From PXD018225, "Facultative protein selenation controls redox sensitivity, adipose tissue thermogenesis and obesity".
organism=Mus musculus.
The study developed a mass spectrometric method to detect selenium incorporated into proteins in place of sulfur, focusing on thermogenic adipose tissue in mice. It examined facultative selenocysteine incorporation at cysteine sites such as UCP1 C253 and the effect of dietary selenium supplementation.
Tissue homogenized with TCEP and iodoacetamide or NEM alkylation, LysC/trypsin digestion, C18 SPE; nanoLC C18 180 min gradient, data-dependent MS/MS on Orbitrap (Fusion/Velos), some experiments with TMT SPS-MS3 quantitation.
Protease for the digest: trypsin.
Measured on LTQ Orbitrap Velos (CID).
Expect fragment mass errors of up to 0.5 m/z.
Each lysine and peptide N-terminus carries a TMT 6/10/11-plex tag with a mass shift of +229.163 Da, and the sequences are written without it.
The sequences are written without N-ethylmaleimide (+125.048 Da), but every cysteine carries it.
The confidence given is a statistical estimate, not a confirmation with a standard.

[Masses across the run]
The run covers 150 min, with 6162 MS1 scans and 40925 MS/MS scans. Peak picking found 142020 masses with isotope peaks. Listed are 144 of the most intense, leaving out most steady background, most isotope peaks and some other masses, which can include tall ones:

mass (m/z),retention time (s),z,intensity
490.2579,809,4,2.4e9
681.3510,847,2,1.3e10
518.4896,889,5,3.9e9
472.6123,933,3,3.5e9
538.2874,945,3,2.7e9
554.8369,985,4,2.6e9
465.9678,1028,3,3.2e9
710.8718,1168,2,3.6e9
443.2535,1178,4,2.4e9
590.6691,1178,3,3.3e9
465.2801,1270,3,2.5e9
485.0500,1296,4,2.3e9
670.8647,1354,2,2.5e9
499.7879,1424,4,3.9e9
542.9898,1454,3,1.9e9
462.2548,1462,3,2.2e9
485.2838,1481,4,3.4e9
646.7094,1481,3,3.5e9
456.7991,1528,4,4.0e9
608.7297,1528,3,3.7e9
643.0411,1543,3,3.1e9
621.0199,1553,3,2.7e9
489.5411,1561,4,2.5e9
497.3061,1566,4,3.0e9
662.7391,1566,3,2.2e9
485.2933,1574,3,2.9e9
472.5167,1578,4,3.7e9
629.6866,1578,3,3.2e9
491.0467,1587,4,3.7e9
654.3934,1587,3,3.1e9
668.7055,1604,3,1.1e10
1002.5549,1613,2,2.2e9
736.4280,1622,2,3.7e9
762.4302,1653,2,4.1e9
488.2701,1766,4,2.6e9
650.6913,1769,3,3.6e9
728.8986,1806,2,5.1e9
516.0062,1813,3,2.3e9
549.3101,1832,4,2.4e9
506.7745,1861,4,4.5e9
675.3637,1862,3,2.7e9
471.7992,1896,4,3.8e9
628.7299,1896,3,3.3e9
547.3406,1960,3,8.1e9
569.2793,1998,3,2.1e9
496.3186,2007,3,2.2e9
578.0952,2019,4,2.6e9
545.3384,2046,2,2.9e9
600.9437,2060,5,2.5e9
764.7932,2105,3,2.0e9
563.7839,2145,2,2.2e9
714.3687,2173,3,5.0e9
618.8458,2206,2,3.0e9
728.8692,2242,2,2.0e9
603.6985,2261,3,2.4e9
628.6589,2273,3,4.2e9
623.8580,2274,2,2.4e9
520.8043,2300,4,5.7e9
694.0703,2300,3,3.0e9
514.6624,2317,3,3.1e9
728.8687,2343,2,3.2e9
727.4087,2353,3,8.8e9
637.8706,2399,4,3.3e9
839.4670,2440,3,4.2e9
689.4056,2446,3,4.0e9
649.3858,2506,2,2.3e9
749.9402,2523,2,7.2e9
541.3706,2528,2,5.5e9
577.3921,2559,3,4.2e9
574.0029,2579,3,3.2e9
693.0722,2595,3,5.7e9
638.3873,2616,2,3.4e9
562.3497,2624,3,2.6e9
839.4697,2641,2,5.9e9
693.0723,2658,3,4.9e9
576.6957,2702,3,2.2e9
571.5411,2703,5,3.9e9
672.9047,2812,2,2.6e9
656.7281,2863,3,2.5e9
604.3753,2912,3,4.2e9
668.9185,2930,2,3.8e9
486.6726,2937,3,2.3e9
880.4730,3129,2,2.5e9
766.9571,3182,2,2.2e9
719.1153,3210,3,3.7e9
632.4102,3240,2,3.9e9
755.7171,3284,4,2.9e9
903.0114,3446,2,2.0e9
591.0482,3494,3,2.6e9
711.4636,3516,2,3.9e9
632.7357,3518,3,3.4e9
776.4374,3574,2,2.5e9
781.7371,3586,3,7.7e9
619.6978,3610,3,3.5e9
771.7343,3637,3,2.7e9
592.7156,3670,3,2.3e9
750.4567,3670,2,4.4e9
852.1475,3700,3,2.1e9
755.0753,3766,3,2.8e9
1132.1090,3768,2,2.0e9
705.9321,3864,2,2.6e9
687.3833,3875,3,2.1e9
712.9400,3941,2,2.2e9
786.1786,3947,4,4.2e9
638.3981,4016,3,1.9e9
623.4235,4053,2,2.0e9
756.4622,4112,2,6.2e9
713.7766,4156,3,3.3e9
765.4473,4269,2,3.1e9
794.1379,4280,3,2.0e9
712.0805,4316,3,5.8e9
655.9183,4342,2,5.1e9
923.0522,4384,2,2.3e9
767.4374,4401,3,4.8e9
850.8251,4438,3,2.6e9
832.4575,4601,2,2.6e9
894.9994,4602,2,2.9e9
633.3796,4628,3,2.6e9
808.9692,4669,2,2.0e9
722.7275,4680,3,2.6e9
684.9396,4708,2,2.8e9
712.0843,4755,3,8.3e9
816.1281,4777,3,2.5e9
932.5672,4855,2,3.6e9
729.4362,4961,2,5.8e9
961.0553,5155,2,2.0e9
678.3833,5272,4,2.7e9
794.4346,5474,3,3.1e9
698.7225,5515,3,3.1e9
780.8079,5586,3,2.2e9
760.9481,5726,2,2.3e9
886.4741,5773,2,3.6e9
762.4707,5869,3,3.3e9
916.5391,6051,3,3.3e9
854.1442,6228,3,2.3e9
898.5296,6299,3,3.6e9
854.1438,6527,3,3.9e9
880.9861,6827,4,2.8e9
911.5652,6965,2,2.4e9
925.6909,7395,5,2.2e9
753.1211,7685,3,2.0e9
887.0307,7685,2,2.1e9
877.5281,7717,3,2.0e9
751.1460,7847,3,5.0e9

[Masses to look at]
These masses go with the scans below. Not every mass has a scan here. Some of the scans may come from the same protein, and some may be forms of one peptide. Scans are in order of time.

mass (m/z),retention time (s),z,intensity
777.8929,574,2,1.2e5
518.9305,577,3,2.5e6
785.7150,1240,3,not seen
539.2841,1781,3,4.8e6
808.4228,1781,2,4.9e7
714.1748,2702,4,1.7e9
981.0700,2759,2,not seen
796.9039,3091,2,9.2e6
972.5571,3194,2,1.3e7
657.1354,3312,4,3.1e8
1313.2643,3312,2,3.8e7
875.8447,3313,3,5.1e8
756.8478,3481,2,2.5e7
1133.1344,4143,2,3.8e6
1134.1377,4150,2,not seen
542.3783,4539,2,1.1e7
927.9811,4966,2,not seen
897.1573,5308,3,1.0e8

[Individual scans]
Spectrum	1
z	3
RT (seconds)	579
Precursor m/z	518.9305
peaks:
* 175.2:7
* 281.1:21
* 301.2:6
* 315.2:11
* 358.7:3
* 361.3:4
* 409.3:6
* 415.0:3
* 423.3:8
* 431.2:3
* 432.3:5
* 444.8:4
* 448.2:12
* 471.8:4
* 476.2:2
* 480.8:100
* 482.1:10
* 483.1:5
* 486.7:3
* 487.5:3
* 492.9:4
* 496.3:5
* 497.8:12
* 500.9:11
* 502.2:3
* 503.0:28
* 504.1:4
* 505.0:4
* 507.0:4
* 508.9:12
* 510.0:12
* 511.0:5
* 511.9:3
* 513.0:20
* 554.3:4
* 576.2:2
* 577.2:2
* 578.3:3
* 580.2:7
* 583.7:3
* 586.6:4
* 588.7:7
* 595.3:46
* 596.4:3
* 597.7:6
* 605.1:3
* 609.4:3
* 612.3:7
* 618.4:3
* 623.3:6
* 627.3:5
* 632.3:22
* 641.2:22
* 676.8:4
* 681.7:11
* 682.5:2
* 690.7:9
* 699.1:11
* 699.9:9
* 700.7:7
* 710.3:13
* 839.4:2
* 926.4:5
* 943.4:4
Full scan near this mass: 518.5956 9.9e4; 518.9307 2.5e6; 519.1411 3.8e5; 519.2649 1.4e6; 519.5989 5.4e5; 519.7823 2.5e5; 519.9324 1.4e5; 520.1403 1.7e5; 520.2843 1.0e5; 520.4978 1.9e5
Peak labels: 175.2 is y1+ +R, 361.3 is y3+ +SV, 448.2 is y4+ +S, 595.3 is y5+ +F, 710.3 is y6+ +D, 839.4 is y7+ +E, 926.4 is y8+ +S, 315.2 is b4++, 423.3 is b6++ +SE, 480.8 is b7++ +D, 554.3 is b8++ +F, 641.2 is b10++ +SS, 690.7 is b11++ +V, 612.3 is b4-NH3+, 632.3 is b10-H2O++, 513.0 is precursor-H2O+++, 596.4 is y5+ isotope
Candidate: RGGESEDFSSVR
How sure: near certain, 99%

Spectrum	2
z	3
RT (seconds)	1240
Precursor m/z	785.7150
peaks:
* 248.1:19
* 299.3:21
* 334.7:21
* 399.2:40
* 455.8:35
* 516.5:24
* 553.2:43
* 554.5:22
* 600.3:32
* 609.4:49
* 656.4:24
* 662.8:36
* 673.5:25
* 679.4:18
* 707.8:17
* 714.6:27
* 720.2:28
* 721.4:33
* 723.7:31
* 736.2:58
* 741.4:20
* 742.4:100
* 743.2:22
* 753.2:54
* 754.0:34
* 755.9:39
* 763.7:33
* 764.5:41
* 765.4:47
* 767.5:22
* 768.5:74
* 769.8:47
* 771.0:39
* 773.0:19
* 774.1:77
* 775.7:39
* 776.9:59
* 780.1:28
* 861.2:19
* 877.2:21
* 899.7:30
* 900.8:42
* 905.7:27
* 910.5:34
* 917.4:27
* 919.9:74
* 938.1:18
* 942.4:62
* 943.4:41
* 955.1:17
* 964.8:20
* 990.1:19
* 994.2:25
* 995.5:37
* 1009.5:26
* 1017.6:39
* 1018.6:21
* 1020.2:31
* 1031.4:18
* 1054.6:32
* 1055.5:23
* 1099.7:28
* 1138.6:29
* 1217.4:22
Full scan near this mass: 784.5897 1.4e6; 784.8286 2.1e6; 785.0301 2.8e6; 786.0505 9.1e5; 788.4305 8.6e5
Peak labels: 679.4 is y4+, 917.4 is y6+ +HT, 1031.4 is y7+ +N, 1217.4 is y9+ +GE, 609.4 is y9++, 723.7 is y11++ +VE, 299.3 is b3++ +THE, 334.7 is b4++ +A, 399.2 is b5++ +E, 910.5 is b6+ +I, 455.8 is b6++, 1009.5 is b7+ +V, 1138.6 is b8+ +E, 662.8 is b10++ +GE, 720.2 is b11++ +N, 714.6 is y11-H2O++, 516.5 is y3+ or y7++
Candidate: THEAEIVEGENHTYCIR
How sure: near certain, 99%

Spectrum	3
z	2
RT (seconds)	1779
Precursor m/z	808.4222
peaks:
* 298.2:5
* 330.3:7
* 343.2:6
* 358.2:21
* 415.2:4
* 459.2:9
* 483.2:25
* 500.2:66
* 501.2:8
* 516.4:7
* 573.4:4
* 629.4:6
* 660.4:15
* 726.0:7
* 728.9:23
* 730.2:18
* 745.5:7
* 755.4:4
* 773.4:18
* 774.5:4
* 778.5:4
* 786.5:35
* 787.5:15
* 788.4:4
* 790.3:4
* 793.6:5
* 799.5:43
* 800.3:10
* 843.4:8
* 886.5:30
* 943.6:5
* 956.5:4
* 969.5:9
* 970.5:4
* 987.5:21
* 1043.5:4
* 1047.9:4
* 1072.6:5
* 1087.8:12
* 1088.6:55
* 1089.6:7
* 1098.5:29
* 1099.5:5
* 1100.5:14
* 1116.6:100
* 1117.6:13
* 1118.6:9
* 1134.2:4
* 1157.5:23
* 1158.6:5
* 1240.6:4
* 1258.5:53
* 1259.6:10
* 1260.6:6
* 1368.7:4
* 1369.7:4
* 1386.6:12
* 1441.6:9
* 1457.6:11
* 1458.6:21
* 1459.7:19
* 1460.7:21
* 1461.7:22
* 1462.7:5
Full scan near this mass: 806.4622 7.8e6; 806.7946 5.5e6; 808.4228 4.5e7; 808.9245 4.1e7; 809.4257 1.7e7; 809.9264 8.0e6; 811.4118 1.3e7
Peak labels: 500.2 is y3+ +PCR, 629.4 is y4+ +E, 730.2 is y5+ +T, 843.4 is y6+ +L, 956.5 is y7+ +L, 1043.5 is y8+ +S, 1100.5 is y9+ +G, 1157.5 is y10+ +G, 1258.5 is y11+ +T, 358.2 is b1+ +Q, 459.2 is b2+ +T, 516.4 is b3+ +G, 573.4 is b4+ +G, 660.4 is b5+ +S, 773.4 is b6+ +L, 886.5 is b7+ +L, 987.5 is b8+ +T, 1116.6 is b9+ +E, 1441.6 is b11+ +PC, 483.2 is y3-NH3+, 1240.6 is y11-H2O+, 755.4 is b6-H2O+, 969.5 is b8-H2O+, 1098.5 is b9-H2O+, 330.3 is a1+, 745.5 is a6+, 1088.6 is a9+, 799.5 is precursor-H2O++, 501.2 is y3+ isotope, 774.5 is b6+ isotope, 1117.6 is b9+ isotope, 1158.6 is y10+ isotope, 1259.6 is y11+ isotope
Candidate: QTGGSLLTEPCR
How sure: near certain, 99%

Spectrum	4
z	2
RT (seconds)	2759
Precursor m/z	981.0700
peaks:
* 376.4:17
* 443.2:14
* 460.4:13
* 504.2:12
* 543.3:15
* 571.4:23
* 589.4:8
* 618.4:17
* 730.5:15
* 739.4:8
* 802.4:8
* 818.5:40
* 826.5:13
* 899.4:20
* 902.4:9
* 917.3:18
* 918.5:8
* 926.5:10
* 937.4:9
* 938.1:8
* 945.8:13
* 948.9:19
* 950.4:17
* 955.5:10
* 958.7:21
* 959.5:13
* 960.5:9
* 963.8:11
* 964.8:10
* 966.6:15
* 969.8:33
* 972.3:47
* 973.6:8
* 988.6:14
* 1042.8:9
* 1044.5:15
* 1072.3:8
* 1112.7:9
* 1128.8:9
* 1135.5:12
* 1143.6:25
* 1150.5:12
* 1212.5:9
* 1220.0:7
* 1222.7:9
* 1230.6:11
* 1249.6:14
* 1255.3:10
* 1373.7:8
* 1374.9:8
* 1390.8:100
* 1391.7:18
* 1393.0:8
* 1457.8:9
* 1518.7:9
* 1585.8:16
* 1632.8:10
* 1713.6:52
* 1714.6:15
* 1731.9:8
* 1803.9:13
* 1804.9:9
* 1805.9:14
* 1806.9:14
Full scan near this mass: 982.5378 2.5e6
Peak labels: 376.4 is y1+ +K, 504.2 is y3+ +GA, 618.4 is y4+ +N, 818.5 is y6+ +SL, 988.6 is y8+ +AV, 1135.5 is y9+ +F, 1222.7 is y10+ +S, 1390.8 is y12+ +PA, 1518.7 is y13+ +Q, 1632.8 is y14+ +N, 443.2 is b2+ +VN, 571.4 is b3+ +Q, 739.4 is b5+ +PA, 826.5 is b6+ +S, 973.6 is b7+ +F, 1044.5 is b8+ +A, 1143.6 is b9+ +V, 1230.6 is b10+ +S, 1457.8 is b12+ +LN, 1585.8 is b14+ +GA, 955.5 is b7-H2O+, 543.3 is a3+, 972.3 is precursor-H2O++, 1391.7 is y12+ isotope
Candidate: VNQPASFAVSLNGAK
How sure: near certain, 99%

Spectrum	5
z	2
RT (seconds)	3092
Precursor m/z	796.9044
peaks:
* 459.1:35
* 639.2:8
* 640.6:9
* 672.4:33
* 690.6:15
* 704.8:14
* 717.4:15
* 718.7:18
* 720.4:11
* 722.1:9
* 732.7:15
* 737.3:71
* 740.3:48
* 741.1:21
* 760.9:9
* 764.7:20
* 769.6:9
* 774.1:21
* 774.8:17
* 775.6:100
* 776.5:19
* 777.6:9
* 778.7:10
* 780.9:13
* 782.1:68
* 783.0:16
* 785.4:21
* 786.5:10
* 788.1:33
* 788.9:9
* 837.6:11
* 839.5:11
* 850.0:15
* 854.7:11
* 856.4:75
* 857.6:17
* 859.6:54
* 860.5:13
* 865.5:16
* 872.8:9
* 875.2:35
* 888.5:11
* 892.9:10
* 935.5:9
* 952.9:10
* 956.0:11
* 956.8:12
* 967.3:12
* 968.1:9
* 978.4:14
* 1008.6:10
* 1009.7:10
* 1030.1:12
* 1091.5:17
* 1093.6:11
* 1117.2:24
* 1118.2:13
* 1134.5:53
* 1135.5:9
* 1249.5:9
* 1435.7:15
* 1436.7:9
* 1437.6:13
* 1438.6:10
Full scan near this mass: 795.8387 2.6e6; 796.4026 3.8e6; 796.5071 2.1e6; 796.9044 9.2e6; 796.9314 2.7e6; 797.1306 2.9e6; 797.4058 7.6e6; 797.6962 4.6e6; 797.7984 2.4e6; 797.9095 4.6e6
Peak labels: 856.4 is y6+, 1134.5 is y8+ +YD, 1249.5 is y9+ +D, 459.1 is b2+ +ND, 737.3 is b4+ +YD, 865.5 is b5+ +Q, 978.4 is b6+ +L, 1091.5 is b7+ +L, 788.1 is precursor-H2O++, 857.6 is y6+ isotope, 1135.5 is y8+ isotope
Candidate: NDYDQLLCVR
How sure: near certain, 99%

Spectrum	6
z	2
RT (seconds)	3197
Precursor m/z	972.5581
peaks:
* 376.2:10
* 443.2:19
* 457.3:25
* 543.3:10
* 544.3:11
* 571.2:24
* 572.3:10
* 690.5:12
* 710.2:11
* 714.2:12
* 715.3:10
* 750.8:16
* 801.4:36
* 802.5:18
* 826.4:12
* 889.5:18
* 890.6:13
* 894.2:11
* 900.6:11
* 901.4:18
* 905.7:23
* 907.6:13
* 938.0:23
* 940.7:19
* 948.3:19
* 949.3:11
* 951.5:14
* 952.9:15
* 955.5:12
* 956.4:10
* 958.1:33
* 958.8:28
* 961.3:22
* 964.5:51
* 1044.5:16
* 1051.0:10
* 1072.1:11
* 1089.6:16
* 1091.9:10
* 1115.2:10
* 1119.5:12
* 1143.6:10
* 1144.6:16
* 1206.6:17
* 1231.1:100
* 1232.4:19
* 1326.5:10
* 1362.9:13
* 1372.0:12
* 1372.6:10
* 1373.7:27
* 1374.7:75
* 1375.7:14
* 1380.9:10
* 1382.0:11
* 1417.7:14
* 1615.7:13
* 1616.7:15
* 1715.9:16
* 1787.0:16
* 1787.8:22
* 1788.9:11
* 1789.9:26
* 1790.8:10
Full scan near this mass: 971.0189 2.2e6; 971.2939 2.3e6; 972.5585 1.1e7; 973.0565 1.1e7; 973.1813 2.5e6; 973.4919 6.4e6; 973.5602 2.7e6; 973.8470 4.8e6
Against scan 4, this peptide measures about 17.02 Da lighter. Recurring here: that scan's b2+, b3+, b6+, b8+, b9+ and y1+. Moved by the same mass: that scan's y6+ to 801.4, y12+ to 1373.7, y14+ to 1615.7.
Peak labels: 376.2 is y1+ +K, 801.4 is y6+, 900.6 is y7+ +V, 1373.7 is y12+, 1615.7 is y14+ +NQ, 443.2 is b2+ +VN, 571.2 is b3+ +Q, 826.4 is b6+ +PAS, 1044.5 is b8+ +FA, 1143.6 is b9+ +V, 955.5 is b7-H2O+, 543.3 is a3+, 964.5 is precursor-NH3++, 572.3 is b3+ isotope, 802.5 is y6+ isotope, 1616.7 is y14+ isotope
Candidate: VNQPASFAVSLN[-17.0265]GAK
How sure: likely, 65%

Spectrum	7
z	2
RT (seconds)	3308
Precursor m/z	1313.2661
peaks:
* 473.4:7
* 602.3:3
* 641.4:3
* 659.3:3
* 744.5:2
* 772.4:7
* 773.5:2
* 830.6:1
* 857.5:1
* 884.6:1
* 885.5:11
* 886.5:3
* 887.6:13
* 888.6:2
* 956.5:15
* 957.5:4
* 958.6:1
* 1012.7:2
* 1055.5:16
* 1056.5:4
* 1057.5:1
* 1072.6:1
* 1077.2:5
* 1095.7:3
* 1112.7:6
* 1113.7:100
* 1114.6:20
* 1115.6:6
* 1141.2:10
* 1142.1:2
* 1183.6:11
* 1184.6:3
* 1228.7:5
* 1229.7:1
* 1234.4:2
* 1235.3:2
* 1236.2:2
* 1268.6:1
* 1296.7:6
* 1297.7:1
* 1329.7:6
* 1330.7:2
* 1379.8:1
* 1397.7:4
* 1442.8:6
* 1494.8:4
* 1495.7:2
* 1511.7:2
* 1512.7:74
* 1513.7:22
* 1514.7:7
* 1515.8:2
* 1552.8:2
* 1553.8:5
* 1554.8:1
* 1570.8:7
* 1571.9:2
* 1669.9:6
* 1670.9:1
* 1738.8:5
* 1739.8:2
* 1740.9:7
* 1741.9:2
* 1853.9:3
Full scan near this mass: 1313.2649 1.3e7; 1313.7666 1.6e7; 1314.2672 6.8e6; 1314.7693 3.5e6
Peak labels: 830.6 is y3+ +KPK, 887.6 is y4+ +G, 1113.7 is y6+ +PE, 1228.7 is y7+ +D, 1329.7 is y8+ +T, 1442.8 is y9+ +I, 1570.8 is y10+ +Q, 1669.9 is y11+ +V, 1740.9 is y12+ +A, 1853.9 is y13+ +L, 1012.7 is y15++ +GL, 1141.2 is y18++ +AGE, 602.3 is b4+, 659.3 is b5+ +G, 772.4 is b6+ +L, 885.5 is b7+ +L, 956.5 is b8+ +A, 1055.5 is b9+ +V, 1183.6 is b10+ +Q, 1296.7 is b11+ +I, 1397.7 is b12+ +T, 1512.7 is b13+ +D, 1738.8 is b15+ +PE, 1095.7 is y6-H2O+, 1552.8 is y10-H2O+, 1553.8 is y10-NH3+, 641.4 is b5-H2O+, 1494.8 is b13-H2O+, 744.5 is a6+, 773.5 is b6+ isotope, 886.5 is b7+ isotope, 888.6 is y4+ isotope, 957.5 is b8+ isotope, 1056.5 is b9+ isotope, 1114.6 is y6+ isotope, 1184.6 is b10+ isotope, 1229.7 is y7+ isotope, 1297.7 is b11+ isotope, 1330.7 is y8+ isotope, 1513.7 is b13+ isotope, 1554.8 is y10-NH3+ isotope, 1571.9 is y10+ isotope, 1670.9 is y11+ isotope, 1739.8 is b15+ isotope, 1741.9 is y12+ isotope
Candidate: DAGEGLLAVQITDPEGKPK
How sure: near certain, 99%

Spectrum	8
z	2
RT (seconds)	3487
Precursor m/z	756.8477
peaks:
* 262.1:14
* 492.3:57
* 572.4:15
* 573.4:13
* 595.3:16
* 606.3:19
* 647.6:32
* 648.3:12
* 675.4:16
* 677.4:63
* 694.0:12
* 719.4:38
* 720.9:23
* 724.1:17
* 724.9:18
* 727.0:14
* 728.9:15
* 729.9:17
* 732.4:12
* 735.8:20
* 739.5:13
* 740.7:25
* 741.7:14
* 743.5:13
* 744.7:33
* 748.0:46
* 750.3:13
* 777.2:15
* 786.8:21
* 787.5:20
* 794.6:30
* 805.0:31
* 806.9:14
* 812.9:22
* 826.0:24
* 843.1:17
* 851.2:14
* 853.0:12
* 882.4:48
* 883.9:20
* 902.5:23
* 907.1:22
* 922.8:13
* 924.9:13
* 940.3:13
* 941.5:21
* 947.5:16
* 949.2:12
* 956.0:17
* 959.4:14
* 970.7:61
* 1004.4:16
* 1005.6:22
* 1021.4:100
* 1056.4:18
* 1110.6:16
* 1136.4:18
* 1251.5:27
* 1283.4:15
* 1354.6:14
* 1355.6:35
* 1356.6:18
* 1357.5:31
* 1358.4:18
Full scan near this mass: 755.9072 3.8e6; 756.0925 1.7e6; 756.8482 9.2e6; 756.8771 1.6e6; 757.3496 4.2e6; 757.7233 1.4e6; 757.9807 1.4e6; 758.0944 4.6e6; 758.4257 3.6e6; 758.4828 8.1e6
Peak labels: 1021.4 is y6+, 1136.4 is y7+ +D, 492.3 is b2+ +FD, 606.3 is b3+ +N, 719.4 is b4+ +L, 882.4 is b5+ +Y, 1110.6 is b6+ +C, 777.2 is y4-NH3+, 748.0 is precursor-H2O++
Candidate: FDNLYCCR
How sure: near certain, 99%

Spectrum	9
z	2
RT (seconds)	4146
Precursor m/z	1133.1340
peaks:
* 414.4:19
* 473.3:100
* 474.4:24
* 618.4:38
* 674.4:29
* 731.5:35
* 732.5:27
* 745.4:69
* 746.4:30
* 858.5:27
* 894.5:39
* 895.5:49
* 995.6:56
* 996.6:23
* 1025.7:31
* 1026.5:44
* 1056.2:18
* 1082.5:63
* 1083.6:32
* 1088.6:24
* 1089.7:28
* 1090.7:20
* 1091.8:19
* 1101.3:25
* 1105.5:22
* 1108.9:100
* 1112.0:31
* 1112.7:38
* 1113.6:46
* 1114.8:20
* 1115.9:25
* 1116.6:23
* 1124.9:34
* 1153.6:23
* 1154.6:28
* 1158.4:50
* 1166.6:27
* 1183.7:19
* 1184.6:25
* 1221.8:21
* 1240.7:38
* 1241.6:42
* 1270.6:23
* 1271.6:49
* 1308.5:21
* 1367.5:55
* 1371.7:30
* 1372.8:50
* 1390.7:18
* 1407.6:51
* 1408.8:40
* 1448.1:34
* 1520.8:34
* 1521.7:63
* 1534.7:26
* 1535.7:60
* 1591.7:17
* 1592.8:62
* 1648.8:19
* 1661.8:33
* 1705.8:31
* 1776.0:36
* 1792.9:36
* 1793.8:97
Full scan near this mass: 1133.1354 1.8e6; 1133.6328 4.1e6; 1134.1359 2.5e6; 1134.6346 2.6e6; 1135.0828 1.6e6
Peak labels: 473.3 is y2+ +PK, 674.4 is y4+ +SN, 745.4 is y5+ +A, 858.5 is y6+ +I, 995.6 is y7+ +H, 1082.5 is y8+ +S, 1153.6 is y9+ +A, 1240.7 is y10+ +S, 1371.7 is y11+ +M, 1534.7 is y12+ +Y, 414.4 is b2+ +AL, 618.4 is b4+ +FG, 731.5 is b5+ +L, 894.5 is b6+ +Y, 1025.7 is b7+ +M, 1112.7 is b8+ +S, 1183.7 is b9+ +A, 1270.6 is b10+ +S, 1407.6 is b11+ +H, 1520.8 is b12+ +I, 1792.9 is b15+ +ASN, 474.4 is y2+ isotope, 746.4 is y5+ isotope, 996.6 is y7+ isotope, 1083.6 is y8+ isotope, 1408.8 is b11+ isotope
Candidate: ALFGLYMSASHIASNPK
How sure: near certain, 99%

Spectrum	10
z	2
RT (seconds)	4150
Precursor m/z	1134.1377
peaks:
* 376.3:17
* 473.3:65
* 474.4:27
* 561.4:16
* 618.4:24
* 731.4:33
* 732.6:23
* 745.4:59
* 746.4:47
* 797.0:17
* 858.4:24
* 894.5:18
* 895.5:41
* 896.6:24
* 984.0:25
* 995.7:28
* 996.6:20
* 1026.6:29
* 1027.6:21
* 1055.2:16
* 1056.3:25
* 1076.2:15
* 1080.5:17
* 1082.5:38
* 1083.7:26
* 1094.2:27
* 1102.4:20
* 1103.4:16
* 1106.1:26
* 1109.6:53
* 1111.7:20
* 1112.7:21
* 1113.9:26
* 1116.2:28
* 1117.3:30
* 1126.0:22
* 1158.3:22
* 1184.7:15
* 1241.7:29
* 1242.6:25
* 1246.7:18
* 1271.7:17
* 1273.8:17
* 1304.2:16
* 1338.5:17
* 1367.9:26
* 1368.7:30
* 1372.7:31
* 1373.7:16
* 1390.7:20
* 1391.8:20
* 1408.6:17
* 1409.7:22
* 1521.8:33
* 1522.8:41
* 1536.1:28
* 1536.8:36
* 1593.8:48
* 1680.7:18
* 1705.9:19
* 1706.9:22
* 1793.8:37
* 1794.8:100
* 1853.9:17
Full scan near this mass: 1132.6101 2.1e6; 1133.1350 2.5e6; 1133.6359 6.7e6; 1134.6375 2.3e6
Peak labels: 376.3 is y1+ +K, 473.3 is y2+ +P, 746.4 is y5+ +ASN[+0.9840], 996.6 is y7+ +HI, 1241.7 is y10+ +SAS, 1372.7 is y11+ +M, 1705.9 is y14+ +GLY, 561.4 is b3+ +ALF, 618.4 is b4+ +G, 731.4 is b5+ +L, 894.5 is b6+ +Y, 1793.8 is b15+, 474.4 is y2+ isotope, 1242.6 is y10+ isotope, 1373.7 is y11+ isotope, 1706.9 is y14+ isotope
Candidate: ALFGLYMSASHIASN[+0.9840]PK isolated at M+1
How sure: toss-up, 55%
Alternative assignments: ALFGLYMSASHIASNPK isolated at M+2 [long shot, 35%]
Deamidation and a 13C precursor both add about 1 Da.

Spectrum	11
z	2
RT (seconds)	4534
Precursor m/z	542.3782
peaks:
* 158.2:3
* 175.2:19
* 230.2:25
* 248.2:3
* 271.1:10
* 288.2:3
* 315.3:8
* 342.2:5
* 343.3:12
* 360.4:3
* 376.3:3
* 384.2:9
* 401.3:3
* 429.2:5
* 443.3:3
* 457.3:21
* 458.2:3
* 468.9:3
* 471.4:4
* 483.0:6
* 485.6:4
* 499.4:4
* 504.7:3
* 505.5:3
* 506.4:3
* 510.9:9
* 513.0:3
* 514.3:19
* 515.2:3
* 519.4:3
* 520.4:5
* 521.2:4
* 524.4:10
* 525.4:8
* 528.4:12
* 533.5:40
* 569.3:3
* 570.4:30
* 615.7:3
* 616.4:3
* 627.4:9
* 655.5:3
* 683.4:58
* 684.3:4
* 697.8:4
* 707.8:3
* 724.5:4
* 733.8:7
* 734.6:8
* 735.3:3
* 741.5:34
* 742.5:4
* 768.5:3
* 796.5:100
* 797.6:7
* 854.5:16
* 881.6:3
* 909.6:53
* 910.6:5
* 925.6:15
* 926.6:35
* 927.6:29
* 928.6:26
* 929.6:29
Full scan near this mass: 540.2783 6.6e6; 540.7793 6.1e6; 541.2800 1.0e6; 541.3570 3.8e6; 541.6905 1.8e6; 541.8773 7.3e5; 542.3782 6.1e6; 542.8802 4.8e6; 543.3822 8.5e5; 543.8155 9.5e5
Peak labels: 175.2 is y1+ +R, 288.2 is y2+ +L, 401.3 is y3+ +L, 514.3 is y4+ +L, 627.4 is y5+ +L, 741.5 is y6+ +N, 343.3 is b1+ +L, 457.3 is b2+ +N, 570.4 is b3+ +L, 683.4 is b4+ +L, 796.5 is b5+ +L, 909.6 is b6+ +L, 158.2 is y1-NH3+, 271.1 is y2-NH3+, 384.2 is y3-NH3+, 724.5 is y6-NH3+, 315.3 is a1+, 881.6 is a6+, 533.5 is precursor-H2O++, 458.2 is b2+ isotope, 515.2 is y4+ isotope, 684.3 is b4+ isotope, 742.5 is y6+ isotope, 797.6 is b5+ isotope, 910.6 is b6+ isotope
Candidate: LNLLLLR
How sure: very likely, 95%

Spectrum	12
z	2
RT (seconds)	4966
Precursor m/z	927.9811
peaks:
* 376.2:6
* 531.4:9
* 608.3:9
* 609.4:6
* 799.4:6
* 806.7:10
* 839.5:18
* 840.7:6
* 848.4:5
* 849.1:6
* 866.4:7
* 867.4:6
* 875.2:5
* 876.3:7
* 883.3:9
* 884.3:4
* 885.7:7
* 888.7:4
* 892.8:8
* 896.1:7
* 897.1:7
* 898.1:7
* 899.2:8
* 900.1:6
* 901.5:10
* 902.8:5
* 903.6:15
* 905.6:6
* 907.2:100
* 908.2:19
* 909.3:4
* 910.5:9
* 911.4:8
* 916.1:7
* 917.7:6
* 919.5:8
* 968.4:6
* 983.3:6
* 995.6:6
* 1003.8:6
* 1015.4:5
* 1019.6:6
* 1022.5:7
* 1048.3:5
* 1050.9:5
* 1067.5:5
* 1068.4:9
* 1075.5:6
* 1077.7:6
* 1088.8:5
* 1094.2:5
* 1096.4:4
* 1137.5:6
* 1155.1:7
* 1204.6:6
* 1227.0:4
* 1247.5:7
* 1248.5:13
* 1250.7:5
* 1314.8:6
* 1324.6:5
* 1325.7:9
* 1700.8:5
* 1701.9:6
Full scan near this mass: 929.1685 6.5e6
Peak labels: 376.2 is y1+ +K, 608.3 is y3+ +MT, 1067.5 is y8+, 1324.6 is y10+ +AW, 531.4 is b2+ +WD, 1075.5 is b7+, 1247.5 is b9+ +GD
Candidate: WDAWSSLGDMTK
How sure: very likely, 90%

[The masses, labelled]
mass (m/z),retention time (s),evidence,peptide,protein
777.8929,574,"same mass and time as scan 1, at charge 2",RGGESEDFSSVR,Acbd5
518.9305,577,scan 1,RGGESEDFSSVR,Acbd5
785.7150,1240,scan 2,THEAEIVEGENHTYCIR,Flna
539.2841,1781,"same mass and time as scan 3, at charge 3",QTGGSLLTEPCR,Vps13d
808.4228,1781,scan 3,QTGGSLLTEPCR,Vps13d
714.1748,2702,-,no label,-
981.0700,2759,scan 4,VNQPASFAVSLNGAK,Flna
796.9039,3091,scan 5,NDYDQLLCVR,Vps13d
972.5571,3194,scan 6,VNQPASFAVSLN[-17.0265]GAK (uncertain),"Flna, if the peptide is right"
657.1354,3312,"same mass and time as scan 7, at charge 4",DAGEGLLAVQITDPEGKPK,Flna
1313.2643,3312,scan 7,DAGEGLLAVQITDPEGKPK,Flna
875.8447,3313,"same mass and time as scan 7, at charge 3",DAGEGLLAVQITDPEGKPK,Flna
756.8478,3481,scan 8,FDNLYCCR,Ahcyl2 (or a close relative)
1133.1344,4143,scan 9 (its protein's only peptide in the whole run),ALFGLYMSASHIASNPK,Emc2 (rests on one peptide)
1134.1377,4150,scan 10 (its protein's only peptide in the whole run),ALFGLYMSASHIASN[+0.9840]PK isolated at M+1 (uncertain),Emc2 (rests on one peptide)
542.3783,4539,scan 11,LNLLLLR,Vps13d
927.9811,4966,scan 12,WDAWSSLGDMTK,Acbd5
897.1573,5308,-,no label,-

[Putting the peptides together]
- Scans 1 and 12: 2 peptides of Acyl-CoA-binding domain-containing protein 5 (Acbd5, Q5XG73). These scans cover residues 102-113 and 373-384 of its 508 residues.
- Scans 2, 4 and 7: 3 peptides of Filamin-A (Flna, Q8BTM8). These scans cover residues 1574-1592, 2185-2201 and 2347-2361 of its 2647 residues. Scan 6 may belong here too.
- Scans 3, 5 and 11: 3 peptides of Vacuolar protein sorting 13D (Vps13d, B1ART2). These scans cover residues 1174-1180, 2196-2207 and 3449-3458 of its 4390 residues.